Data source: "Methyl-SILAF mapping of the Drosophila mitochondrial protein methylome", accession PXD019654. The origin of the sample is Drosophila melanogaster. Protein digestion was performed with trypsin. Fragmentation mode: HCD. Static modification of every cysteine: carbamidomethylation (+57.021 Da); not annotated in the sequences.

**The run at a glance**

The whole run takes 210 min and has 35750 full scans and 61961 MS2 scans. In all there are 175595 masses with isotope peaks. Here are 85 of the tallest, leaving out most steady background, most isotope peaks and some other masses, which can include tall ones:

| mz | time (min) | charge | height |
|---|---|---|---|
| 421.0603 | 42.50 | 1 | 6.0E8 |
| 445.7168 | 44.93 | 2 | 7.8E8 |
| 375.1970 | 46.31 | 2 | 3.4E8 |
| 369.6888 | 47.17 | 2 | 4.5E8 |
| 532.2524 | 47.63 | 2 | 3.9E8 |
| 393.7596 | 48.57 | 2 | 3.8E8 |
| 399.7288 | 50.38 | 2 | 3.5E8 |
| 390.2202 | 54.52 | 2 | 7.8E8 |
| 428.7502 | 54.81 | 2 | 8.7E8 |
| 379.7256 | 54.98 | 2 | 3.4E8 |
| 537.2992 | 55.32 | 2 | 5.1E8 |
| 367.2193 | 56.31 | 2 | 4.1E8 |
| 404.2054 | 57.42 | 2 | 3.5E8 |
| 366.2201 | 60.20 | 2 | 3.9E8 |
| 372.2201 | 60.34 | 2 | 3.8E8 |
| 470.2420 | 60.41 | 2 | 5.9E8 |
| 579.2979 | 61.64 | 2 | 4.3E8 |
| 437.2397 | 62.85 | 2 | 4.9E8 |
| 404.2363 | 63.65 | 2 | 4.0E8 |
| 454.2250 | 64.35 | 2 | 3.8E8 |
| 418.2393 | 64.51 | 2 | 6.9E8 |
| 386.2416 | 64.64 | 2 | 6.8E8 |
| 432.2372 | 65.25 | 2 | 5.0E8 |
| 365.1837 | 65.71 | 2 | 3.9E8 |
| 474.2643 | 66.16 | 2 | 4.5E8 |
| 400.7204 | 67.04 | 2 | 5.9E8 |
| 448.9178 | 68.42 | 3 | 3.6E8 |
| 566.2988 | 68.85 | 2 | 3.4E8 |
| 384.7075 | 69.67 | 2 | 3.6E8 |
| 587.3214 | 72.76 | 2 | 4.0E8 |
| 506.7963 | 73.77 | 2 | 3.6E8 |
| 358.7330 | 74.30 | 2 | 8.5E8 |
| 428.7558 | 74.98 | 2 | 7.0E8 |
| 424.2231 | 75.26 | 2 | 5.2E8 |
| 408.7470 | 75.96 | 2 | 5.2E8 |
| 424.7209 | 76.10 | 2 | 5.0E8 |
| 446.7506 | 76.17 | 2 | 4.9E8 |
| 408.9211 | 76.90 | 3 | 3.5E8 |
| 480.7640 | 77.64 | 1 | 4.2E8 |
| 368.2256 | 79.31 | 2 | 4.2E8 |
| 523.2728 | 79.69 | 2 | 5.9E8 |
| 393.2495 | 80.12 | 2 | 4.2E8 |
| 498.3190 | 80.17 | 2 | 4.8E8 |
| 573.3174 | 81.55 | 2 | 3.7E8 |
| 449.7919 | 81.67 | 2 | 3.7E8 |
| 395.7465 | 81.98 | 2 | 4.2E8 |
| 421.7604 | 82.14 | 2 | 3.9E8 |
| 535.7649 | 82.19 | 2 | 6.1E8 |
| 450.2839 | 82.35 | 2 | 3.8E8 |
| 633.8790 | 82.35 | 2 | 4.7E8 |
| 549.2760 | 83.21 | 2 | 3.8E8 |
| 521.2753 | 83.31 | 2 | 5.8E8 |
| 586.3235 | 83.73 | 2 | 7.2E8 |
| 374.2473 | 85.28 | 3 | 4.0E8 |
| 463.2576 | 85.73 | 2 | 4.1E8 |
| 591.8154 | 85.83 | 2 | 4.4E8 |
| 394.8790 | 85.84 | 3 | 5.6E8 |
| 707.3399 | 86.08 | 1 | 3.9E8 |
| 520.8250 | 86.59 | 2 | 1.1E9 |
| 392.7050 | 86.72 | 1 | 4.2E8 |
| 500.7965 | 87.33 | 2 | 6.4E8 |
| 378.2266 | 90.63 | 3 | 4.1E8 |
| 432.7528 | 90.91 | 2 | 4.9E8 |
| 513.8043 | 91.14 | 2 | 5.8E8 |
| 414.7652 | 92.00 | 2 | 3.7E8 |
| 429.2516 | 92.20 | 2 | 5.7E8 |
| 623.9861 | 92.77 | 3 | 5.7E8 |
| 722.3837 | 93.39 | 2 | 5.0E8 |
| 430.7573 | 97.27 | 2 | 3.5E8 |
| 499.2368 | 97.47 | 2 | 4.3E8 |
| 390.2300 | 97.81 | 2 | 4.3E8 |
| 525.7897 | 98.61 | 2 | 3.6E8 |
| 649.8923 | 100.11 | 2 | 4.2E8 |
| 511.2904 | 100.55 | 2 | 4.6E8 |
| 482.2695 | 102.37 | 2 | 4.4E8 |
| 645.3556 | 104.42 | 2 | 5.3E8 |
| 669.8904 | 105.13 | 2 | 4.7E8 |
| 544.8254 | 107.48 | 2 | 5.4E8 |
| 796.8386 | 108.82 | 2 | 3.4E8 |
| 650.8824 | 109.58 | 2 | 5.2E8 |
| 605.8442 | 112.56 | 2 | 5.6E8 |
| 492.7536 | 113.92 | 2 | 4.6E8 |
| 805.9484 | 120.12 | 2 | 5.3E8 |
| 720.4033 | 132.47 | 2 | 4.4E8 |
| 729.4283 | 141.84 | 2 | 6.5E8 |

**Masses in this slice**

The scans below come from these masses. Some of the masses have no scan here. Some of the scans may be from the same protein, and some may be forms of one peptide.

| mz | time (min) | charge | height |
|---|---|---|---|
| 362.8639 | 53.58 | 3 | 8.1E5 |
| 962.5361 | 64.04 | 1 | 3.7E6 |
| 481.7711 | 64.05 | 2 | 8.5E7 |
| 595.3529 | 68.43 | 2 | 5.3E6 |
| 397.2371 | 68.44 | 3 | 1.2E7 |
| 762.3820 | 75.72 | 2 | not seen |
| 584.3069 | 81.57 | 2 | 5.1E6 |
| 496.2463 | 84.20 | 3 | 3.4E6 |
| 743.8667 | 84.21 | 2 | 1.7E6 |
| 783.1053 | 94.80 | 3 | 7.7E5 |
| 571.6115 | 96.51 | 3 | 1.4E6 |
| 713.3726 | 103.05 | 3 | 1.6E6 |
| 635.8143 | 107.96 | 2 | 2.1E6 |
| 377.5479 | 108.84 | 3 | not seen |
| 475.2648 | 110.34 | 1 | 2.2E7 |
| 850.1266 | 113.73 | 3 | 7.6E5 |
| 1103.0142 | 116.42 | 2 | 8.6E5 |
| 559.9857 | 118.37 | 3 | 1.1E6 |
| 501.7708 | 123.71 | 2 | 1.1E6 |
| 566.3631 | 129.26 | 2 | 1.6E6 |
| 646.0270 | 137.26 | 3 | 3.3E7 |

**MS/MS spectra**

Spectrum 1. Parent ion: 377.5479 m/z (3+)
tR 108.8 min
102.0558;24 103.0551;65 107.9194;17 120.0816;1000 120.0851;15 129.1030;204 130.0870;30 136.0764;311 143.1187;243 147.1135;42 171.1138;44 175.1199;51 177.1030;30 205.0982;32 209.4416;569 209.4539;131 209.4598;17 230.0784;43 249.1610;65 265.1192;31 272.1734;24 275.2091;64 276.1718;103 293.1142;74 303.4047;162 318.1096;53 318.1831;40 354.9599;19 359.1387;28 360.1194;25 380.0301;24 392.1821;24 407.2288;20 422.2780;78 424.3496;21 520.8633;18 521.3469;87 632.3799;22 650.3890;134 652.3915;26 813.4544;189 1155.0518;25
Proposed peptide: FGLYEVFKK - 0.99
From: Phosphate carrier protein, mitochondrial (Mpcp1, Q7JUS9)
Fragment matches:
102.0558;24[immonium E] 103.0551;65[none] 107.9194;17[none] 120.0816;1000[immonium F] 120.0851;15[none] 129.1030;204[y1-H2O] 130.0870;30[y1-NH3] 136.0764;311[immonium Y] 143.1187;243[internal GL-CO] 147.1135;42[y1] 171.1138;44[internal GL] 175.1199;51[none] 177.1030;30[a2] 205.0982;32[b2] 209.4416;569[none] 209.4539;131[none] 209.4598;17[none] 230.0784;43[none] 249.1610;65[none] 265.1192;31[internal YE-CO] 272.1734;24[none] 275.2091;64[y2] 276.1718;103[internal FK] 293.1142;74[internal YE] 303.4047;162[none] 318.1096;53[none] 318.1831;40[b3] 354.9599;19[none] 359.1387;28[none] 360.1194;25[none] 380.0301;24[none] 392.1821;24[internal YEV] 407.2288;20[y6++] 422.2780;78[y3] 424.3496;21[none] 520.8633;18[none] 521.3469;87[y4] 632.3799;22[y5-H2O] 650.3890;134[y5] 652.3915;26[none] 813.4544;189[y6] 1155.0518;25[none]

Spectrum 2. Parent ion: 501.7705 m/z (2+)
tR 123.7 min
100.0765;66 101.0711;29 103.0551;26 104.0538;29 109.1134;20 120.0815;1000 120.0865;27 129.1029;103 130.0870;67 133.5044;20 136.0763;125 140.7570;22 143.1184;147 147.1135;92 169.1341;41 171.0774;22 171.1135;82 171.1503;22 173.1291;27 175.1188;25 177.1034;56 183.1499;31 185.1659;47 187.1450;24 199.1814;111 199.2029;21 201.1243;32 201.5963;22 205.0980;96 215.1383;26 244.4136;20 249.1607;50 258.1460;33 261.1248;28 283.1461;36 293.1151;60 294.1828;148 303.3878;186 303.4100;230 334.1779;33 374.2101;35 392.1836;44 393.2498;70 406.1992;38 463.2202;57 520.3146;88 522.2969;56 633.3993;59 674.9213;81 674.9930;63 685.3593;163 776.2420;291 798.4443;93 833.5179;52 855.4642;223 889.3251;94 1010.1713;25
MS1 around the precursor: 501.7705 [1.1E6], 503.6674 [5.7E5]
Relative to scan 1, this peptide measures about 128.10 Da lighter. Shared peaks include that scan's b2 and y1. Moved by the same mass: scan 1's y3 to 294.1828 (y2 here), y4 to 393.2498 (y3 here), y5 to 522.2969 (y4 here), y6 to 685.3593 (y5 here).
Proposed peptide: FGLYEVFK - 0.99
From: Phosphate carrier protein, mitochondrial (Mpcp1, Q7JUS9)
Fragment matches:
100.0765;66[none] 101.0711;29[none] 103.0551;26[none] 104.0538;29[none] 109.1134;20[none] 120.0815;1000[immonium F] 120.0865;27[none] 129.1029;103[y1-H2O] 130.0870;67[y1-NH3] 133.5044;20[none] 136.0763;125[immonium Y] 140.7570;22[none] 143.1184;147[none] 147.1135;92[y1] 169.1341;41[none] 171.0774;22[none] 171.1135;82[none] 171.1503;22[none] 173.1291;27[none] 175.1188;25[none] 177.1034;56[a2] 183.1499;31[none] 185.1659;47[none] 187.1450;24[none] 199.1814;111[none] 199.2029;21[none] 201.1243;32[none] 201.5963;22[none] 205.0980;96[b2] 215.1383;26[none] 244.4136;20[none] 249.1607;50[none] 258.1460;33[none] 261.1248;28[none] 283.1461;36[none] 293.1151;60[internal YE] 294.1828;148[y2] 303.3878;186[none] 303.4100;230[none] 334.1779;33[y5-H2O++] 374.2101;35[none] 392.1836;44[internal YEV] 393.2498;70[y3] 406.1992;38[internal LYE] 463.2202;57[internal GLYE] 520.3146;88[none] 522.2969;56[y4] 633.3993;59[none] 674.9213;81[none] 674.9930;63[none] 685.3593;163[y5] 776.2420;291[none] 798.4443;93[y6] 833.5179;52[none] 855.4642;223[y7] 889.3251;94[none] 1010.1713;25[none]
Another precursor seems to contribute: GLSILPYIK/2 at m/z 502.32, with b2 171.1135, b3 258.1460, y4 520.3146, y5 633.3993, y7 833.5179

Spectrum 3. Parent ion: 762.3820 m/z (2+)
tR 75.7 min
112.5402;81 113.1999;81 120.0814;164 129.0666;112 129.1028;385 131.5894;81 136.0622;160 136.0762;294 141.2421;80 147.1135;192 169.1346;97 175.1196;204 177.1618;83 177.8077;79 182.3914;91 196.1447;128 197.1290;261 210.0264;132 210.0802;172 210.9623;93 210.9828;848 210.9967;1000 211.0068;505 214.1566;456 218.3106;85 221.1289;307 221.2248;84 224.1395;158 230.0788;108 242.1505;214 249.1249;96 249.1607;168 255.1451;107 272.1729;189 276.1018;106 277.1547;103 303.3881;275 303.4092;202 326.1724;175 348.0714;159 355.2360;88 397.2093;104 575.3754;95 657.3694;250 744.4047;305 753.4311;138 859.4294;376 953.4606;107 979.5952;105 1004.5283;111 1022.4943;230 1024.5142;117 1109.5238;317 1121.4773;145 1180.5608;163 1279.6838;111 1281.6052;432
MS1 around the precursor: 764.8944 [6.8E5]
Proposed peptide: QLTASYSDGQLSPR selected as M+1 - 0.98
From: Glutamyl-tRNA(Gln) amidotransferase subunit A, mitochondrial (GatA, Q9VE09)
Fragment matches:
112.5402;81[none] 113.1999;81[none] 120.0814;164[none] 129.0666;112[none] 129.1028;385[none] 131.5894;81[none] 136.0622;160[none] 136.0762;294[immonium Y] 141.2421;80[none] 147.1135;192[none] 169.1346;97[none] 175.1196;204[y1] 177.1618;83[none] 177.8077;79[none] 182.3914;91[none] 196.1447;128[none] 197.1290;261[none] 210.0264;132[none] 210.0802;172[none] 210.9623;93[none] 210.9828;848[none] 210.9967;1000[none] 211.0068;505[none] 214.1566;456[a2] 218.3106;85[none] 221.1289;307[none] 221.2248;84[none] 224.1395;158[b2-H2O] 230.0788;108[none] 242.1505;214[b2] 249.1249;96[none] 249.1607;168[none] 255.1451;107[y2-NH3] 272.1729;189[y2] 276.1018;106[none] 277.1547;103[none] 303.3881;275[none] 303.4092;202[none] 326.1724;175[b3-NH3] 348.0714;159[none] 355.2360;88[none] 397.2093;104[b4-NH3] 575.3754;95[none] 657.3694;250[y6] 744.4047;305[none] 753.4311;138[none] 859.4294;376[y8] 953.4606;107[none] 979.5952;105[none] 1004.5283;111[none] 1022.4943;230[y9] 1024.5142;117[none] 1109.5238;317[y10] 1121.4773;145[none] 1180.5608;163[y11] 1279.6838;111[none] 1281.6052;432[y12]

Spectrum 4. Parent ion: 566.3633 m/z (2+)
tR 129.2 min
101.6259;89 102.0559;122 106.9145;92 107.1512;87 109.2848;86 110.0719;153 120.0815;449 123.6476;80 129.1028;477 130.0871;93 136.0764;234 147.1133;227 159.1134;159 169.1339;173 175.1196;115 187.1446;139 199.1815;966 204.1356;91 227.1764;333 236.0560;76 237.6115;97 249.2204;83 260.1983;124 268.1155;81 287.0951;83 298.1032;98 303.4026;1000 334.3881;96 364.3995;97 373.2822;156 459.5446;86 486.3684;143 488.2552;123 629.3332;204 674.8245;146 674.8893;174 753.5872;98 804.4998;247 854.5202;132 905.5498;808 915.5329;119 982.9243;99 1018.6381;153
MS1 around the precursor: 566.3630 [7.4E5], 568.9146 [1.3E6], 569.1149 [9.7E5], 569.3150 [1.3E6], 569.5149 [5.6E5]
Proposed peptide: ILTGNFLLLK - 0.98
From: Glutamyl-tRNA(Gln) amidotransferase subunit A, mitochondrial (GatA, Q9VE09)
Fragment matches:
101.6259;89[none] 102.0559;122[none] 106.9145;92[none] 107.1512;87[none] 109.2848;86[none] 110.0719;153[none] 120.0815;449[immonium F] 123.6476;80[none] 129.1028;477[y1-H2O] 130.0871;93[y1-NH3] 136.0764;234[none] 147.1133;227[y1] 159.1134;159[none] 169.1339;173[none] 175.1196;115[none] 187.1446;139[none] 199.1815;966[a2] 204.1356;91[none] 227.1764;333[b2] 236.0560;76[none] 237.6115;97[none] 249.2204;83[none] 260.1983;124[y2] 268.1155;81[none] 287.0951;83[none] 298.1032;98[none] 303.4026;1000[none] 334.3881;96[none] 364.3995;97[none] 373.2822;156[y3] 459.5446;86[none] 486.3684;143[y4] 488.2552;123[none] 629.3332;204[b6-NH3] 674.8245;146[none] 674.8893;174[none] 753.5872;98[none] 804.4998;247[y7] 854.5202;132[b8-H2O] 905.5498;808[y8] 915.5329;119[none] 982.9243;99[none] 1018.6381;153[y9]

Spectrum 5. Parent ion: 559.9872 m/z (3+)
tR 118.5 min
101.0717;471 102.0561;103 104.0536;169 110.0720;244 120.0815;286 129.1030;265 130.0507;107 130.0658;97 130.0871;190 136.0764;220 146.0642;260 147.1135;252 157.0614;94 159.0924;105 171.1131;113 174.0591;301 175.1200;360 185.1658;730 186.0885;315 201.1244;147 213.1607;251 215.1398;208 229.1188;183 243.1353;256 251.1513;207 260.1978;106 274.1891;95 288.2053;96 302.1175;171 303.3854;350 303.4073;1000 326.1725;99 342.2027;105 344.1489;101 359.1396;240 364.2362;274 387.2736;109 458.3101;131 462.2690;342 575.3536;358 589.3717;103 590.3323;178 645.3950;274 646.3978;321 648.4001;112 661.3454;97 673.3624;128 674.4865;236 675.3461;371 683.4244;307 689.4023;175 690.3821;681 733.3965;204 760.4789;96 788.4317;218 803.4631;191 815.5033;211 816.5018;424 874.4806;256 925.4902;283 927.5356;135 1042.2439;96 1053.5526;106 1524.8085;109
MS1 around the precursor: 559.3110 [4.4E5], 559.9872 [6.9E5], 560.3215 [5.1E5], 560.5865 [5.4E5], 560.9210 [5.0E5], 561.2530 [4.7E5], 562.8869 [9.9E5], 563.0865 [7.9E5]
Proposed peptide: LHLPEVGQIDLSTVR selected as M+1 - 0.99
From: Glutamyl-tRNA(Gln) amidotransferase subunit A, mitochondrial (GatA, Q9VE09)
Fragment matches:
101.0717;471[immonium Q] 102.0561;103[immonium E] 104.0536;169[none] 110.0720;244[immonium H] 120.0815;286[none] 129.1030;265[none] 130.0507;107[none] 130.0658;97[none] 130.0871;190[none] 136.0764;220[none] 146.0642;260[none] 147.1135;252[none] 157.0614;94[none] 159.0924;105[none] 171.1131;113[none] 174.0591;301[none] 175.1200;360[y1] 185.1658;730[none] 186.0885;315[none] 201.1244;147[none] 213.1607;251[none] 215.1398;208[none] 229.1188;183[none] 243.1353;256[none] 251.1513;207[b2] 260.1978;106[none] 274.1891;95[y2] 288.2053;96[none] 302.1175;171[none] 303.3854;350[none] 303.4073;1000[none] 326.1725;99[internal PEV] 342.2027;105[internal IDL] 344.1489;101[none] 359.1396;240[none] 364.2362;274[b3] 387.2736;109[none] 458.3101;131[none] 462.2690;342[y4] 575.3536;358[y5] 589.3717;103[none] 590.3323;178[b5] 645.3950;274[none] 646.3978;321[none] 648.4001;112[none] 661.3454;97[none] 673.3624;128[none] 674.4865;236[none] 675.3461;371[none] 683.4244;307[none] 689.4023;175[b6] 690.3821;681[y6] 733.3965;204[none] 760.4789;96[none] 788.4317;218[none] 803.4631;191[y7] 815.5033;211[none] 816.5018;424[none] 874.4806;256[b8] 925.4902;283[none] 927.5356;135[none] 1042.2439;96[none] 1053.5526;106[none] 1524.8085;109[none]

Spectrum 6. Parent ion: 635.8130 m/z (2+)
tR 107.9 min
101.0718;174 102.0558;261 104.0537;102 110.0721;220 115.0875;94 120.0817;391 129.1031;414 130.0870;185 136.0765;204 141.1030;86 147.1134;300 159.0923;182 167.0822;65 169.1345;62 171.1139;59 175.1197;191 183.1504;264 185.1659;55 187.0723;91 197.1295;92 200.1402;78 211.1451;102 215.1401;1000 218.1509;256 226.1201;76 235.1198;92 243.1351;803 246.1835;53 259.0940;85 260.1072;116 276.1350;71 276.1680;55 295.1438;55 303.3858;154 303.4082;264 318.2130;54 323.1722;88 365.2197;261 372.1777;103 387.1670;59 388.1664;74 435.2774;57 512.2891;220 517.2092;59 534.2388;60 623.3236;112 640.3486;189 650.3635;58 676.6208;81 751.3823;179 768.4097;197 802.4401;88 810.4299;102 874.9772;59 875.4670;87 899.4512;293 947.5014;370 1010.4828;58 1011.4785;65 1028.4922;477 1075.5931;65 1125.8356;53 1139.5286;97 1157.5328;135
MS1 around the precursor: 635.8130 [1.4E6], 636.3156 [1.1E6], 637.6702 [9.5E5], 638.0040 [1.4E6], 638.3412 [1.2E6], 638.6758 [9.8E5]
Proposed peptide: LEEMQQFFAK - 0.99
From: glutamyl aminopeptidase (CG32473-RC, C7LAE2)
Fragment matches:
101.0718;174[immonium Q] 102.0558;261[immonium E] 104.0537;102[immonium M] 110.0721;220[none] 115.0875;94[none] 120.0817;391[immonium F] 129.1031;414[y1-H2O] 130.0870;185[y1-NH3] 136.0765;204[none] 141.1030;86[none] 147.1134;300[y1] 159.0923;182[none] 167.0822;65[none] 169.1345;62[none] 171.1139;59[none] 175.1197;191[none] 183.1504;264[none] 185.1659;55[none] 187.0723;91[none] 197.1295;92[none] 200.1402;78[y2-H2O] 211.1451;102[none] 215.1401;1000[a2] 218.1509;256[y2] 226.1201;76[none] 235.1198;92[none] 243.1351;803[b2] 246.1835;53[none] 259.0940;85[internal EE] 260.1072;116[internal MQ] 276.1350;71[internal QF] 276.1680;55[none] 295.1438;55[internal FF] 303.3858;154[none] 303.4082;264[none] 318.2130;54[none] 323.1722;88[none] 365.2197;261[y3] 372.1777;103[b3] 387.1670;59[none] 388.1664;74[internal MQQ] 435.2774;57[none] 512.2891;220[y4] 517.2092;59[internal EMQQ] 534.2388;60[none] 623.3236;112[y5-NH3] 640.3486;189[y5] 650.3635;58[none] 676.6208;81[none] 751.3823;179[y6-NH3] 768.4097;197[y6] 802.4401;88[none] 810.4299;102[none] 874.9772;59[none] 875.4670;87[none] 899.4512;293[y7] 947.5014;370[none] 1010.4828;58[y8-H2O] 1011.4785;65[y8-H2O M+1] 1028.4922;477[y8] 1075.5931;65[none] 1125.8356;53[none] 1139.5286;97[y9-H2O] 1157.5328;135[y9]

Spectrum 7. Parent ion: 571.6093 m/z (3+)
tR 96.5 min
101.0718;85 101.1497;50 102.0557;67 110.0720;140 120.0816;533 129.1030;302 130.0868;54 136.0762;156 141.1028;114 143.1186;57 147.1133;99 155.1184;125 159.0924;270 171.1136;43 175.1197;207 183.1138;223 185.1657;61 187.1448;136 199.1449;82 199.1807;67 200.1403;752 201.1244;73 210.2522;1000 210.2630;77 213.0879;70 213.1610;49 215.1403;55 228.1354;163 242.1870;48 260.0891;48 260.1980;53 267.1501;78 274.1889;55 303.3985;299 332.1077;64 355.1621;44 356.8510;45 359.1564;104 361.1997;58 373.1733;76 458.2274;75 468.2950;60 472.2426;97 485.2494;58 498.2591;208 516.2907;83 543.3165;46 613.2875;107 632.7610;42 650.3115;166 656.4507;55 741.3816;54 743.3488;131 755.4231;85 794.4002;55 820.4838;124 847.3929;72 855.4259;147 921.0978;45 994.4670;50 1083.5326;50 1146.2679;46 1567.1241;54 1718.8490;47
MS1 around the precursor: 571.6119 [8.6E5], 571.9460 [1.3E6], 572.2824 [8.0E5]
Proposed peptide: NIWSEDLNKDHWR - 0.90
From: Glutamyl-tRNA(Gln) amidotransferase subunit A, mitochondrial (GatA, Q9VE09)
Fragment matches:
101.0718;85[none] 101.1497;50[none] 102.0557;67[immonium E] 110.0720;140[immonium H] 120.0816;533[none] 129.1030;302[none] 130.0868;54[none] 136.0762;156[none] 141.1028;114[none] 143.1186;57[none] 147.1133;99[none] 155.1184;125[none] 159.0924;270[immonium W] 171.1136;43[none] 175.1197;207[y1] 183.1138;223[none] 185.1657;61[none] 187.1448;136[none] 199.1449;82[none] 199.1807;67[none] 200.1403;752[a2] 201.1244;73[none] 210.2522;1000[none] 210.2630;77[none] 213.0879;70[none] 213.1610;49[none] 215.1403;55[none] 228.1354;163[b2] 242.1870;48[none] 260.0891;48[none] 260.1980;53[none] 267.1501;78[none] 274.1889;55[none] 303.3985;299[none] 332.1077;64[internal SED] 355.1621;44[none] 356.8510;45[none] 359.1564;104[none] 361.1997;58[y2] 373.1733;76[none] 458.2274;75[none] 468.2950;60[none] 472.2426;97[none] 485.2494;58[none] 498.2591;208[y3] 516.2907;83[none] 543.3165;46[none] 613.2875;107[y4] 632.7610;42[none] 650.3115;166[y10++] 656.4507;55[none] 741.3816;54[y5] 743.3488;131[y11++] 755.4231;85[none] 794.4002;55[none] 820.4838;124[none] 847.3929;72[none] 855.4259;147[y6] 921.0978;45[none] 994.4670;50[none] 1083.5326;50[y8] 1146.2679;46[none] 1567.1241;54[none] 1718.8490;47[none]

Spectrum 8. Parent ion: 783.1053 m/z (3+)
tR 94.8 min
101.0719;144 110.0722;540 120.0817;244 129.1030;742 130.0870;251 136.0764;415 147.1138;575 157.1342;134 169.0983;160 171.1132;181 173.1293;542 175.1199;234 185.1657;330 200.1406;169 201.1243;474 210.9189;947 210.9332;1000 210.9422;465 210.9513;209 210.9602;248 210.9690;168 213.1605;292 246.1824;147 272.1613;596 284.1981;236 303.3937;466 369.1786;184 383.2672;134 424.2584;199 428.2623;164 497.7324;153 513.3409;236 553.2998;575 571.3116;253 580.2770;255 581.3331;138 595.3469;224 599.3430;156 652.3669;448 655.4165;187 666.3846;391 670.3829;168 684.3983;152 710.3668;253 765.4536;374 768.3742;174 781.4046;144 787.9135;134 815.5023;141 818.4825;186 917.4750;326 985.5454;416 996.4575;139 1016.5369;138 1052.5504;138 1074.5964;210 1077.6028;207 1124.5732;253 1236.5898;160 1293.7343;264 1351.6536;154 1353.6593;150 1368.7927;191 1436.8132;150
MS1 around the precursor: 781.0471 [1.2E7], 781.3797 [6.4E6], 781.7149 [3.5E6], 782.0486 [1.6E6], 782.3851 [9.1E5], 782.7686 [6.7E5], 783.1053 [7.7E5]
Proposed peptide: TVAAPVAHYAAPAVAHYAAPAVVK selected as M+2 - 0.90
From: a variant or close relative of RH13984p (Ccp84Ab, Q8SZL4)
Fragment matches:
101.0719;144[none] 110.0722;540[immonium H] 120.0817;244[none] 129.1030;742[y1-H2O] 130.0870;251[y1-NH3] 136.0764;415[immonium Y] 147.1138;575[y1] 157.1342;134[none] 169.0983;160[none] 171.1132;181[none] 173.1293;542[y3++] 175.1199;234[none] 185.1657;330[none] 200.1406;169[none] 201.1243;474[b2] 210.9189;947[none] 210.9332;1000[none] 210.9422;465[none] 210.9513;209[none] 210.9602;248[none] 210.9690;168[none] 213.1605;292[none] 246.1824;147[y2] 272.1613;596[b3] 284.1981;236[none] 303.3937;466[none] 369.1786;184[none] 383.2672;134[none] 424.2584;199[none] 428.2623;164[none] 497.7324;153[none] 513.3409;236[y5] 553.2998;575[none] 571.3116;253[none] 580.2770;255[none] 581.3331;138[none] 595.3469;224[none] 599.3430;156[none] 652.3669;448[none] 655.4165;187[y7] 666.3846;391[none] 670.3829;168[none] 684.3983;152[none] 710.3668;253[none] 765.4536;374[none] 768.3742;174[none] 781.4046;144[none] 787.9135;134[none] 815.5023;141[none] 818.4825;186[y8] 917.4750;326[none] 985.5454;416[none] 996.4575;139[none] 1016.5369;138[none] 1052.5504;138[b11] 1074.5964;210[none] 1077.6028;207[none] 1124.5732;253[none] 1236.5898;160[none] 1293.7343;264[y13] 1351.6536;154[none] 1353.6593;150[none] 1368.7927;191[none] 1436.8132;150[none]

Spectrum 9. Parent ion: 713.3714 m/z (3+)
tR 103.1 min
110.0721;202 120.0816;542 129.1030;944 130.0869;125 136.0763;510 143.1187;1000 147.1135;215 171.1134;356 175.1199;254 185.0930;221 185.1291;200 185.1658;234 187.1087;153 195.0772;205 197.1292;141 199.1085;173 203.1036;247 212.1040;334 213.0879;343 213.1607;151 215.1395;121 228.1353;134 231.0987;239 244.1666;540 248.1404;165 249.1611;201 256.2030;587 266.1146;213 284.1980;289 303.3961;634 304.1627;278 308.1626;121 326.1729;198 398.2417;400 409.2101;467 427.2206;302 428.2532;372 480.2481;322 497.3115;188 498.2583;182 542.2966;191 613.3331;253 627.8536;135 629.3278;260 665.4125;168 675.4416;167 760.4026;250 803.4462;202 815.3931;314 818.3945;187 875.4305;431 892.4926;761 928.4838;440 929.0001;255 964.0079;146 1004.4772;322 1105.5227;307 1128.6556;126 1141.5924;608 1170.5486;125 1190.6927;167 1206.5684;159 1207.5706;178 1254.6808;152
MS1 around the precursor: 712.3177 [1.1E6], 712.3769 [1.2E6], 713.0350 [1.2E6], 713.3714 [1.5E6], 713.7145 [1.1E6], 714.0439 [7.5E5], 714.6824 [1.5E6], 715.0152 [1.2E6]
Proposed peptide: NPASYCGVVGLKPTYGLVSR - 0.90
From: Glutamyl-tRNA(Gln) amidotransferase subunit A, mitochondrial (GatA, Q9VE09)
Fragment matches:
110.0721;202[none] 120.0816;542[none] 129.1030;944[none] 130.0869;125[none] 136.0763;510[immonium Y] 143.1187;1000[none] 147.1135;215[none] 171.1134;356[none] 175.1199;254[y1] 185.0930;221[none] 185.1291;200[none] 185.1658;234[none] 187.1087;153[none] 195.0772;205[b2-NH3] 197.1292;141[none] 199.1085;173[none] 203.1036;247[none] 212.1040;334[b2] 213.0879;343[none] 213.1607;151[none] 215.1395;121[none] 228.1353;134[none] 231.0987;239[none] 244.1666;540[none] 248.1404;165[none] 249.1611;201[none] 256.2030;587[none] 266.1146;213[b3-NH3] 284.1980;289[none] 303.3961;634[none] 304.1627;278[none] 308.1626;121[none] 326.1729;198[none] 398.2417;400[none] 409.2101;467[none] 427.2206;302[none] 428.2532;372[none] 480.2481;322[none] 497.3115;188[none] 498.2583;182[none] 542.2966;191[none] 613.3331;253[none] 627.8536;135[none] 629.3278;260[none] 665.4125;168[none] 675.4416;167[none] 760.4026;250[none] 803.4462;202[y15++] 815.3931;314[none] 818.3945;187[none] 875.4305;431[none] 892.4926;761[y8] 928.4838;440[none] 929.0001;255[none] 964.0079;146[y18++] 1004.4772;322[none] 1105.5227;307[none] 1128.6556;126[none] 1141.5924;608[none] 1170.5486;125[none] 1190.6927;167[y11] 1206.5684;159[none] 1207.5706;178[none] 1254.6808;152[none]

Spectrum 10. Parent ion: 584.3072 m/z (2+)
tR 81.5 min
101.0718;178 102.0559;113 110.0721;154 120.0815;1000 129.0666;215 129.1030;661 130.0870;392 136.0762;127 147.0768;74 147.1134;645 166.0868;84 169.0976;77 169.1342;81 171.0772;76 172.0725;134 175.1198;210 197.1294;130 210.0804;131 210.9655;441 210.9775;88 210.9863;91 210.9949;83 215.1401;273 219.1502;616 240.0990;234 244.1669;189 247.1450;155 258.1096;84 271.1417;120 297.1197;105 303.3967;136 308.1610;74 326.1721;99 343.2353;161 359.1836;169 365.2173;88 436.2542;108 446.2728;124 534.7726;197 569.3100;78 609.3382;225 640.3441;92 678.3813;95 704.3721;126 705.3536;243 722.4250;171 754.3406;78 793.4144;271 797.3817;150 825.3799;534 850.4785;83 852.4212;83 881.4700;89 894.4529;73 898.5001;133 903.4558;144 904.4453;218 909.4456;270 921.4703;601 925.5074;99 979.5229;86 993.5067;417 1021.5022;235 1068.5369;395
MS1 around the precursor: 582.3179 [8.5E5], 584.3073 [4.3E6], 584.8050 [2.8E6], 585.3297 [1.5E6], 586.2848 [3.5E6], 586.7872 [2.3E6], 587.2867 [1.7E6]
Proposed peptide: STEQLYALSR - 0.90
From: Glutamyl-tRNA(Gln) amidotransferase subunit A, mitochondrial (GatA, Q9VE09)
Fragment matches:
101.0718;178[immonium Q] 102.0559;113[immonium E] 110.0721;154[none] 120.0815;1000[none] 129.0666;215[none] 129.1030;661[none] 130.0870;392[none] 136.0762;127[immonium Y] 147.0768;74[none] 147.1134;645[none] 166.0868;84[none] 169.0976;77[none] 169.1342;81[none] 171.0772;76[b2-H2O] 172.0725;134[none] 175.1198;210[y1] 197.1294;130[none] 210.0804;131[none] 210.9655;441[none] 210.9775;88[none] 210.9863;91[none] 210.9949;83[none] 215.1401;273[none] 219.1502;616[none] 240.0990;234[none] 244.1669;189[none] 247.1450;155[none] 258.1096;84[none] 271.1417;120[none] 297.1197;105[none] 303.3967;136[none] 308.1610;74[none] 326.1721;99[none] 343.2353;161[none] 359.1836;169[none] 365.2173;88[none] 436.2542;108[none] 446.2728;124[y4] 534.7726;197[none] 569.3100;78[none] 609.3382;225[y5] 640.3441;92[none] 678.3813;95[none] 704.3721;126[none] 705.3536;243[none] 722.4250;171[y6] 754.3406;78[none] 793.4144;271[none] 797.3817;150[none] 825.3799;534[none] 850.4785;83[y7] 852.4212;83[none] 881.4700;89[none] 894.4529;73[none] 898.5001;133[none] 903.4558;144[none] 904.4453;218[none] 909.4456;270[none] 921.4703;601[none] 925.5074;99[none] 979.5229;86[y8] 993.5067;417[b9] 1021.5022;235[none] 1068.5369;395[none]

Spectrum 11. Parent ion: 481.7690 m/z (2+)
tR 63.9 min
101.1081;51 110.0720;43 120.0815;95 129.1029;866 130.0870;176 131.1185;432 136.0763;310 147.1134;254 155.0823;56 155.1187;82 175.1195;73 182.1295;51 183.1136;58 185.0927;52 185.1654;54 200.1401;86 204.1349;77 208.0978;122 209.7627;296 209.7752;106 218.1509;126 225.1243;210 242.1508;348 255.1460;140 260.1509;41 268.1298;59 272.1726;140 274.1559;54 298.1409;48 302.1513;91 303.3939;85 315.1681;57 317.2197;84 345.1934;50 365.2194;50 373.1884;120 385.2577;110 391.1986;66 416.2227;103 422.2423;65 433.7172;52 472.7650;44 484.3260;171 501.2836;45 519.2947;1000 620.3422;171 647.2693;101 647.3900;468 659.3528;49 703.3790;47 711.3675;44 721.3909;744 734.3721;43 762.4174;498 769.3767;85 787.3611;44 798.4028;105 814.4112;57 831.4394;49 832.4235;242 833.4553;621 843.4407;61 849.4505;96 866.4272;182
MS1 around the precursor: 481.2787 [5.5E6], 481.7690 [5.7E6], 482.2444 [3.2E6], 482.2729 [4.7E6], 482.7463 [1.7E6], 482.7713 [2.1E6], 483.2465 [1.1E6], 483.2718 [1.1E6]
Proposed peptide: IQTTPGFAK - 0.99
From: Phosphate carrier protein, mitochondrial (Mpcp1, Q7JUS9)
Fragment matches:
101.1081;51[immonium K] 110.0720;43[none] 120.0815;95[immonium F] 129.1029;866[y1-H2O] 130.0870;176[y1-NH3] 131.1185;432[none] 136.0763;310[none] 147.1134;254[y1] 155.0823;56[none] 155.1187;82[none] 175.1195;73[none] 182.1295;51[none] 183.1136;58[none] 185.0927;52[none] 185.1654;54[none] 200.1401;86[y2-H2O] 204.1349;77[none] 208.0978;122[none] 209.7627;296[none] 209.7752;106[none] 218.1509;126[y2] 225.1243;210[b2-NH3] 242.1508;348[b2] 255.1460;140[none] 260.1509;41[y5++] 268.1298;59[none] 272.1726;140[none] 274.1559;54[none] 298.1409;48[none] 302.1513;91[internal PGF] 303.3939;85[none] 315.1681;57[none] 317.2197;84[none] 345.1934;50[none] 365.2194;50[y3] 373.1884;120[internal PGFA] 385.2577;110[none] 391.1986;66[none] 416.2227;103[y8-H2O++] 422.2423;65[y4] 433.7172;52[none] 472.7650;44[prec-H2O++] 484.3260;171[none] 501.2836;45[none] 519.2947;1000[y5] 620.3422;171[y6] 647.2693;101[none] 647.3900;468[none] 659.3528;49[none] 703.3790;47[y7-H2O] 711.3675;44[none] 721.3909;744[y7] 734.3721;43[none] 762.4174;498[none] 769.3767;85[none] 787.3611;44[none] 798.4028;105[none] 814.4112;57[none] 831.4394;49[y8-H2O] 832.4235;242[y8-NH3] 833.4553;621[none] 843.4407;61[none] 849.4505;96[y8] 866.4272;182[none]

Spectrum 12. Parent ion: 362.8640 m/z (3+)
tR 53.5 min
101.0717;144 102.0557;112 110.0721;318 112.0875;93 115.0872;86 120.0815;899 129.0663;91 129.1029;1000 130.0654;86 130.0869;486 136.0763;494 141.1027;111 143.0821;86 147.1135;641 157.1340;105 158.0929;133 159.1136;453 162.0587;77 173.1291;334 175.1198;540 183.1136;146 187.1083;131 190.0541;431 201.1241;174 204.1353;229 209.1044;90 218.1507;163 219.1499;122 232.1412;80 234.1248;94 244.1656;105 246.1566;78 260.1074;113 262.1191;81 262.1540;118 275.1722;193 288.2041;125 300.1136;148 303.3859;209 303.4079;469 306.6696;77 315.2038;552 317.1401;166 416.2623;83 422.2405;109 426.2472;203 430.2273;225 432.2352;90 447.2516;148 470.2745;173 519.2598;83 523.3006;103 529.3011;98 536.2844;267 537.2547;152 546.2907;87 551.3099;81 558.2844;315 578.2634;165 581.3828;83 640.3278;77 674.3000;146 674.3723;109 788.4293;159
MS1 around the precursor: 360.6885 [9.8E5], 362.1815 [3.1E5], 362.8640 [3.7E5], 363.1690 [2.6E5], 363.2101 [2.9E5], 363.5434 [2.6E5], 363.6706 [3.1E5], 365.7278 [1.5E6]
Proposed peptide: CRLQVDPAK - 0.99
From: Phosphate carrier protein, mitochondrial (Mpcp1, Q7JUS9)
Fragment matches:
101.0717;144[immonium Q] 102.0557;112[none] 110.0721;318[none] 112.0875;93[immonium R-NH3] 115.0872;86[none] 120.0815;899[none] 129.0663;91[none] 129.1029;1000[y1-H2O] 130.0654;86[none] 130.0869;486[y1-NH3] 136.0763;494[none] 141.1027;111[none] 143.0821;86[none] 147.1135;641[y1] 157.1340;105[none] 158.0929;133[none] 159.1136;453[none] 162.0587;77[none] 173.1291;334[none] 175.1198;540[none] 183.1136;146[none] 187.1083;131[none] 190.0541;431[none] 201.1241;174[y2-NH3] 204.1353;229[none] 209.1044;90[none] 218.1507;163[y2] 219.1499;122[none] 232.1412;80[none] 234.1248;94[none] 244.1656;105[none] 246.1566;78[none] 260.1074;113[none] 262.1191;81[none] 262.1540;118[none] 275.1722;193[none] 288.2041;125[none] 300.1136;148[b2-NH3] 303.3859;209[none] 303.4079;469[none] 306.6696;77[none] 315.2038;552[y3] 317.1401;166[b2] 416.2623;83[none] 422.2405;109[none] 426.2472;203[none] 430.2273;225[b3] 432.2352;90[none] 447.2516;148[none] 470.2745;173[none] 519.2598;83[none] 523.3006;103[none] 529.3011;98[y5] 536.2844;267[none] 537.2547;152[none] 546.2907;87[none] 551.3099;81[none] 558.2844;315[b4] 578.2634;165[none] 581.3828;83[none] 640.3278;77[b5-NH3] 674.3000;146[none] 674.3723;109[none] 788.4293;159[none]

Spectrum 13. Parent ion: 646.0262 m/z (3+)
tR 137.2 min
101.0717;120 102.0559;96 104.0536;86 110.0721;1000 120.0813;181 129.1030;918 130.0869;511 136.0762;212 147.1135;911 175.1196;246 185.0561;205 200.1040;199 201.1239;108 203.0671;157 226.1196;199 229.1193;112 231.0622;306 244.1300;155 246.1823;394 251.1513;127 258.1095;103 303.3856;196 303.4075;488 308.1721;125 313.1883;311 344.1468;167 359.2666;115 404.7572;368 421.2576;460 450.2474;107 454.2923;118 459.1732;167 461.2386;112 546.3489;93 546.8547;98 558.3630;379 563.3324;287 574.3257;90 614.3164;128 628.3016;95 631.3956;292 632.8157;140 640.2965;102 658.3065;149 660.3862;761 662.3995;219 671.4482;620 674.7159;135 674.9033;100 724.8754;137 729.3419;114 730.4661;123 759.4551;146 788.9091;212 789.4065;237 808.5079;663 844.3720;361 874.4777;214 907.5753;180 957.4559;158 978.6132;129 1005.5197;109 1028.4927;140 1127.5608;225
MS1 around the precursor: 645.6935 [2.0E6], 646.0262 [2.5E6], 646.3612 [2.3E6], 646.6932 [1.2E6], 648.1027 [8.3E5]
Proposed peptide: HGLIPLVNSMDVPGIFAR - 0.98
From: Glutamyl-tRNA(Gln) amidotransferase subunit A, mitochondrial (GatA, Q9VE09)
Fragment matches:
101.0717;120[none] 102.0559;96[none] 104.0536;86[immonium M] 110.0721;1000[immonium H] 120.0813;181[immonium F] 129.1030;918[none] 130.0869;511[none] 136.0762;212[none] 147.1135;911[none] 175.1196;246[y1] 185.0561;205[none] 200.1040;199[none] 201.1239;108[none] 203.0671;157[none] 226.1196;199[none] 229.1193;112[none] 231.0622;306[none] 244.1300;155[none] 246.1823;394[none] 251.1513;127[none] 258.1095;103[none] 303.3856;196[none] 303.4075;488[none] 308.1721;125[b3] 313.1883;311[none] 344.1468;167[none] 359.2666;115[none] 404.7572;368[none] 421.2576;460[b4] 450.2474;107[none] 454.2923;118[none] 459.1732;167[none] 461.2386;112[none] 546.3489;93[none] 546.8547;98[none] 558.3630;379[none] 563.3324;287[y5] 574.3257;90[none] 614.3164;128[none] 628.3016;95[none] 631.3956;292[b6] 632.8157;140[none] 640.2965;102[none] 658.3065;149[none] 660.3862;761[y6] 662.3995;219[none] 671.4482;620[none] 674.7159;135[none] 674.9033;100[none] 724.8754;137[none] 729.3419;114[none] 730.4661;123[b7] 759.4551;146[y7] 788.9091;212[none] 789.4065;237[none] 808.5079;663[none] 844.3720;361[none] 874.4777;214[y8] 907.5753;180[none] 957.4559;158[none] 978.6132;129[none] 1005.5197;109[y9] 1028.4927;140[none] 1127.5608;225[none]
Another precursor seems to contribute: DDLDKAADLAVHLAQIVK/3 at m/z 645.69, with y1 147.1135, b2 231.0622, y2 246.1823, b3 344.1468, y3 359.2666, b4 459.1732, y5 558.3630, b6 658.3065, y6 671.4482, b7 729.3419, y7 808.5079, b8 844.3720, y8 907.5753, b9 957.4559, y9 978.6132, b10 1028.4927, b11 1127.5608

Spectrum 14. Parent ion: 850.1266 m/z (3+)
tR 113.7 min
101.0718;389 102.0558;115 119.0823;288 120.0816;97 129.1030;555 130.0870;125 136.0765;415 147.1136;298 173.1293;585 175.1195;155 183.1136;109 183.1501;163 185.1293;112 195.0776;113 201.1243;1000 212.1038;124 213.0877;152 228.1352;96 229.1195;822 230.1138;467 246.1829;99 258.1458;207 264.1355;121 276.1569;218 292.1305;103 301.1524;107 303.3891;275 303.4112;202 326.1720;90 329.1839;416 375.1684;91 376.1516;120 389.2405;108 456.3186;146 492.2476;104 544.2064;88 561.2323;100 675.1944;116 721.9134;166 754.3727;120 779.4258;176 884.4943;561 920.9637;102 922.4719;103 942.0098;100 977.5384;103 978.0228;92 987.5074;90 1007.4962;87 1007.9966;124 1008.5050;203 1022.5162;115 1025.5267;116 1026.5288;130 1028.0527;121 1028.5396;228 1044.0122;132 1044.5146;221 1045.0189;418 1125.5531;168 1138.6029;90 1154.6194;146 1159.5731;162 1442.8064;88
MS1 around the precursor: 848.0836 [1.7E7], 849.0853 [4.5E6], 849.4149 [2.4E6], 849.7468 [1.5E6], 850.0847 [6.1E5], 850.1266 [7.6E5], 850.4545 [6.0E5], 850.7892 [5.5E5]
Proposed peptide: TVQYTADPIN[Deamidated]GFNAVVNREPLVK selected as M+2 - 0.90
From: RH13984p (Ccp84Ab, Q8SZL4)
Fragment matches:
101.0718;389[immonium Q] 102.0558;115[immonium E] 119.0823;288[none] 120.0816;97[immonium F] 129.1030;555[y1-H2O] 130.0870;125[y1-NH3] 136.0765;415[immonium Y] 147.1136;298[y1] 173.1293;585[a2] 175.1195;155[none] 183.1136;109[b2-H2O] 183.1501;163[none] 185.1293;112[none] 195.0776;113[none] 201.1243;1000[b2] 212.1038;124[none] 213.0877;152[none] 228.1352;96[none] 229.1195;822[none] 230.1138;467[none] 246.1829;99[y2] 258.1458;207[none] 264.1355;121[none] 276.1569;218[none] 292.1305;103[none] 301.1524;107[none] 303.3891;275[none] 303.4112;202[none] 326.1720;90[internal DPI] 329.1839;416[b3] 375.1684;91[none] 376.1516;120[none] 389.2405;108[none] 456.3186;146[y4] 492.2476;104[b4] 544.2064;88[none] 561.2323;100[none] 675.1944;116[none] 721.9134;166[y13++] 754.3727;120[none] 779.4258;176[y14++] 884.4943;561[y16++] 920.9637;102[none] 922.4719;103[none] 942.0098;100[y17++] 977.5384;103[none] 978.0228;92[none] 987.5074;90[none] 1007.4962;87[none] 1007.9966;124[none] 1008.5050;203[none] 1022.5162;115[none] 1025.5267;116[none] 1026.5288;130[none] 1028.0527;121[y19++] 1028.5396;228[none] 1044.0122;132[none] 1044.5146;221[none] 1045.0189;418[none] 1125.5531;168[none] 1138.6029;90[none] 1154.6194;146[none] 1159.5731;162[none] 1442.8064;88[y13]

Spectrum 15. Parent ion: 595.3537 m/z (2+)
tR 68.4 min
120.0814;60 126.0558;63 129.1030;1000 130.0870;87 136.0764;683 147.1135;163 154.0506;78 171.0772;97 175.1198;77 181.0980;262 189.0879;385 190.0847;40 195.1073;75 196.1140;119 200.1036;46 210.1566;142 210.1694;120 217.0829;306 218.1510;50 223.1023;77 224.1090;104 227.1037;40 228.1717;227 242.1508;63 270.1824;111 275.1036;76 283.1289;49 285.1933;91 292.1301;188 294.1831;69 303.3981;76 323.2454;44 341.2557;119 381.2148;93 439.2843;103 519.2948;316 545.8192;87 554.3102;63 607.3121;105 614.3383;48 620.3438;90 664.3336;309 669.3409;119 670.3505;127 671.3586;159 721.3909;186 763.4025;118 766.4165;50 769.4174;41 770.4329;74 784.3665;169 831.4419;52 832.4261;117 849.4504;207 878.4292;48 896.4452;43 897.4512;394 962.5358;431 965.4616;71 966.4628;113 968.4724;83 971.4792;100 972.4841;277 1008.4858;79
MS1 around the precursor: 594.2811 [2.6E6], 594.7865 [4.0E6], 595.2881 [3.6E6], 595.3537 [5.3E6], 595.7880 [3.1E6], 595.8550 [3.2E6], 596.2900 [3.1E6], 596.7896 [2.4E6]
Against scan 11, this peptide measures about 227.17 Da heavier. Shared peaks include that scan's y1, y2, y5, y6, y7 and y8.
Proposed peptide: VKIQTTPGFAK - 0.99
From: Phosphate carrier protein, mitochondrial (Mpcp1, Q7JUS9)
Fragment matches:
120.0814;60[immonium F] 126.0558;63[none] 129.1030;1000[y1-H2O] 130.0870;87[y1-NH3] 136.0764;683[none] 147.1135;163[y1] 154.0506;78[none] 171.0772;97[none] 175.1198;77[none] 181.0980;262[none] 189.0879;385[none] 190.0847;40[none] 195.1073;75[none] 196.1140;119[none] 200.1036;46[none] 210.1566;142[none] 210.1694;120[none] 217.0829;306[none] 218.1510;50[y2] 223.1023;77[none] 224.1090;104[none] 227.1037;40[none] 228.1717;227[b2] 242.1508;63[none] 270.1824;111[none] 275.1036;76[none] 283.1289;49[none] 285.1933;91[none] 292.1301;188[none] 294.1831;69[none] 303.3981;76[none] 323.2454;44[b3-H2O] 341.2557;119[b3] 381.2148;93[none] 439.2843;103[none] 519.2948;316[y5] 545.8192;87[y10++] 554.3102;63[none] 607.3121;105[none] 614.3383;48[none] 620.3438;90[y6] 664.3336;309[none] 669.3409;119[none] 670.3505;127[none] 671.3586;159[none] 721.3909;186[y7] 763.4025;118[none] 766.4165;50[none] 769.4174;41[none] 770.4329;74[none] 784.3665;169[none] 831.4419;52[y8-H2O] 832.4261;117[y8-NH3] 849.4504;207[y8] 878.4292;48[none] 896.4452;43[none] 897.4512;394[none] 962.5358;431[y9] 965.4616;71[none] 966.4628;113[none] 968.4724;83[none] 971.4792;100[none] 972.4841;277[none] 1008.4858;79[none]

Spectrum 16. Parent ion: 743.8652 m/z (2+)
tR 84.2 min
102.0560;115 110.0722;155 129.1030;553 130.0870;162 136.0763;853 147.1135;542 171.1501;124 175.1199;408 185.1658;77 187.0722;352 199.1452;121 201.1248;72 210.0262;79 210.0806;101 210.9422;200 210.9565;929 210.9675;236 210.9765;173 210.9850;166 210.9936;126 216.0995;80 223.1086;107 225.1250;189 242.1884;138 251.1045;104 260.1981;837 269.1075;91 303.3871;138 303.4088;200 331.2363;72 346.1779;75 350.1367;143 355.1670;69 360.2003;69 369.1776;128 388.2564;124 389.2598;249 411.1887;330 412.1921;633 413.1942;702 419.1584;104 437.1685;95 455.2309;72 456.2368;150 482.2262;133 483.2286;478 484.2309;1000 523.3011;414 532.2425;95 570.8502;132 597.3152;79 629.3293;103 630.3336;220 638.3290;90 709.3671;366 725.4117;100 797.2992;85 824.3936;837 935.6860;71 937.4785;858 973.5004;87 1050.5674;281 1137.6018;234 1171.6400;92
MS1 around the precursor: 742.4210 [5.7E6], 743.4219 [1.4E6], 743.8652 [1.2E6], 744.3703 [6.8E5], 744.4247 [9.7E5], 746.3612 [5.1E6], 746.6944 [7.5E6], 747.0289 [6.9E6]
Proposed peptide: GEYSLIDADGYKR - 0.99
From: RH13984p (Ccp84Ab, Q8SZL4)
Fragment matches:
102.0560;115[immonium E] 110.0722;155[none] 129.1030;553[none] 130.0870;162[none] 136.0763;853[immonium Y] 147.1135;542[none] 171.1501;124[none] 175.1199;408[y1] 185.1658;77[none] 187.0722;352[b2] 199.1452;121[none] 201.1248;72[none] 210.0262;79[none] 210.0806;101[none] 210.9422;200[none] 210.9565;929[none] 210.9675;236[none] 210.9765;173[none] 210.9850;166[none] 210.9936;126[none] 216.0995;80[none] 223.1086;107[none] 225.1250;189[none] 242.1884;138[none] 251.1045;104[none] 260.1981;837[none] 269.1075;91[none] 303.3871;138[none] 303.4088;200[none] 331.2363;72[none] 346.1779;75[y6-H2O++] 350.1367;143[b3] 355.1670;69[none] 360.2003;69[none] 369.1776;128[none] 388.2564;124[none] 389.2598;249[none] 411.1887;330[none] 412.1921;633[none] 413.1942;702[none] 419.1584;104[b4-H2O] 437.1685;95[b4] 455.2309;72[none] 456.2368;150[none] 482.2262;133[none] 483.2286;478[none] 484.2309;1000[none] 523.3011;414[y4] 532.2425;95[b5-H2O] 570.8502;132[none] 597.3152;79[none] 629.3293;103[none] 630.3336;220[none] 638.3290;90[y5] 709.3671;366[y6] 725.4117;100[none] 797.2992;85[none] 824.3936;837[y7] 935.6860;71[none] 937.4785;858[y8] 973.5004;87[none] 1050.5674;281[y9] 1137.6018;234[y10] 1171.6400;92[none]

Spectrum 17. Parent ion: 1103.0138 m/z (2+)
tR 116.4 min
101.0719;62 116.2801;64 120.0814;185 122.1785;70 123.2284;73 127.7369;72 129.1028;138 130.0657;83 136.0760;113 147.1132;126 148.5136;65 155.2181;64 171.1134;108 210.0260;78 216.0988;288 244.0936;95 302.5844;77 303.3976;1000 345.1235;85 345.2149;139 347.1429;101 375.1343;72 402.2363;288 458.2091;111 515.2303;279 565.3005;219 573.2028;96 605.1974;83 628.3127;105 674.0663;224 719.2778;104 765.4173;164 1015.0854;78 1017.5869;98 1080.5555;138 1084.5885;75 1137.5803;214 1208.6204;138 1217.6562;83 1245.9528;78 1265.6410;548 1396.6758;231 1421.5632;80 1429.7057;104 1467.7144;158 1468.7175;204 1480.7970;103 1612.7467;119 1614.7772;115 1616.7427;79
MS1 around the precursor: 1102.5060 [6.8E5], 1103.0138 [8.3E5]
Proposed peptide: TNMDQFAMGAGTVDSLYGPTK selected as M+1 - 0.99
From: Glutamyl-tRNA(Gln) amidotransferase subunit A, mitochondrial (GatA, Q9VE09)
Fragment matches:
101.0719;62[immonium Q] 116.2801;64[none] 120.0814;185[immonium F] 122.1785;70[none] 123.2284;73[none] 127.7369;72[none] 129.1028;138[y1-H2O] 130.0657;83[none] 136.0760;113[immonium Y] 147.1132;126[y1] 148.5136;65[none] 155.2181;64[none] 171.1134;108[none] 210.0260;78[none] 216.0988;288[b2] 244.0936;95[internal DQ] 302.5844;77[none] 303.3976;1000[none] 345.1235;85[none] 345.2149;139[y3] 347.1429;101[b3] 375.1343;72[internal MDQ] 402.2363;288[y4] 458.2091;111[none] 515.2303;279[none] 565.3005;219[y5] 573.2028;96[b5-NH3] 605.1974;83[none] 628.3127;105[none] 674.0663;224[none] 719.2778;104[b6-H2O] 765.4173;164[y7] 1015.0854;78[none] 1017.5869;98[none] 1080.5555;138[y10] 1084.5885;75[none] 1137.5803;214[y11] 1208.6204;138[y12] 1217.6562;83[none] 1245.9528;78[none] 1265.6410;548[y13] 1396.6758;231[y14] 1421.5632;80[none] 1429.7057;104[none] 1467.7144;158[y15] 1468.7175;204[y15 M+1] 1480.7970;103[none] 1612.7467;119[none] 1614.7772;115[y16] 1616.7427;79[none]

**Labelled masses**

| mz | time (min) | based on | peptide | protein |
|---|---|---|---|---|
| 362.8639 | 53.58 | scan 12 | CRLQVDPAK | Mpcp1 |
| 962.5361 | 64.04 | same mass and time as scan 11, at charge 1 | IQTTPGFAK | Mpcp1 |
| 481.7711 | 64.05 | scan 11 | IQTTPGFAK | Mpcp1 |
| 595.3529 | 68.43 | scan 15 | VKIQTTPGFAK | Mpcp1 |
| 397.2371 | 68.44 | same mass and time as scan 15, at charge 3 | VKIQTTPGFAK | Mpcp1 |
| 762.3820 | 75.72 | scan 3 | QLTASYSDGQLSPR selected as M+1 | GatA |
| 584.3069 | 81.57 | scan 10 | STEQLYALSR | GatA |
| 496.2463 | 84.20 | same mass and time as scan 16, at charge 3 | GEYSLIDADGYKR | Ccp84Ab |
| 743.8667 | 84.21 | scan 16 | GEYSLIDADGYKR | Ccp84Ab |
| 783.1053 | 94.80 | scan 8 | TVAAPVAHYAAPAVAHYAAPAVVK selected as M+2 | a variant or close relative of Ccp84Ab |
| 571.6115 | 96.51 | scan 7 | NIWSEDLNKDHWR | GatA |
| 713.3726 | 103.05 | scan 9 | NPASYCGVVGLKPTYGLVSR | GatA |
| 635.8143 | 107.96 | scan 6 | LEEMQQFFAK | glutamyl aminopeptidase (C7LAE2) |
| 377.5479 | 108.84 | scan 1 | FGLYEVFKK | Mpcp1 |
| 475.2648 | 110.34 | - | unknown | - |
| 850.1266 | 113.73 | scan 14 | TVQYTADPIN[Deamidated]GFNAVVNREPLVK selected as M+2 | Ccp84Ab |
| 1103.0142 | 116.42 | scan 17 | TNMDQFAMGAGTVDSLYGPTK selected as M+1 | GatA |
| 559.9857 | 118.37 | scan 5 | LHLPEVGQIDLSTVR selected as M+1 | GatA |
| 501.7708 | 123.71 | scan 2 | FGLYEVFK | Mpcp1 |
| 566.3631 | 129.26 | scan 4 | ILTGNFLLLK | GatA |
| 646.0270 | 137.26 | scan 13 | HGLIPLVNSMDVPGIFAR | GatA |

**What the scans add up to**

- Scans 1, 2, 11, 12 and 15: 5 peptides of Phosphate carrier protein, mitochondrial (Mpcp1, Q7JUS9). These scans cover residues 101-109, 148-156 and 198-208 of its 374 residues.
- Scans 3, 4, 5, 7, 9, 10, 13 and 17: 8 peptides of Glutamyl-tRNA(Gln) amidotransferase subunit A, mitochondrial (GatA, Q9VE09). These scans cover residues 11-24, 122-155, 187-224, 254-268, 346-355 and 367-376 of its 508 residues.
- Scans 8, 14 and 16: 3 peptides of RH13984p (Ccp84Ab, Q8SZL4) or of its close relatives.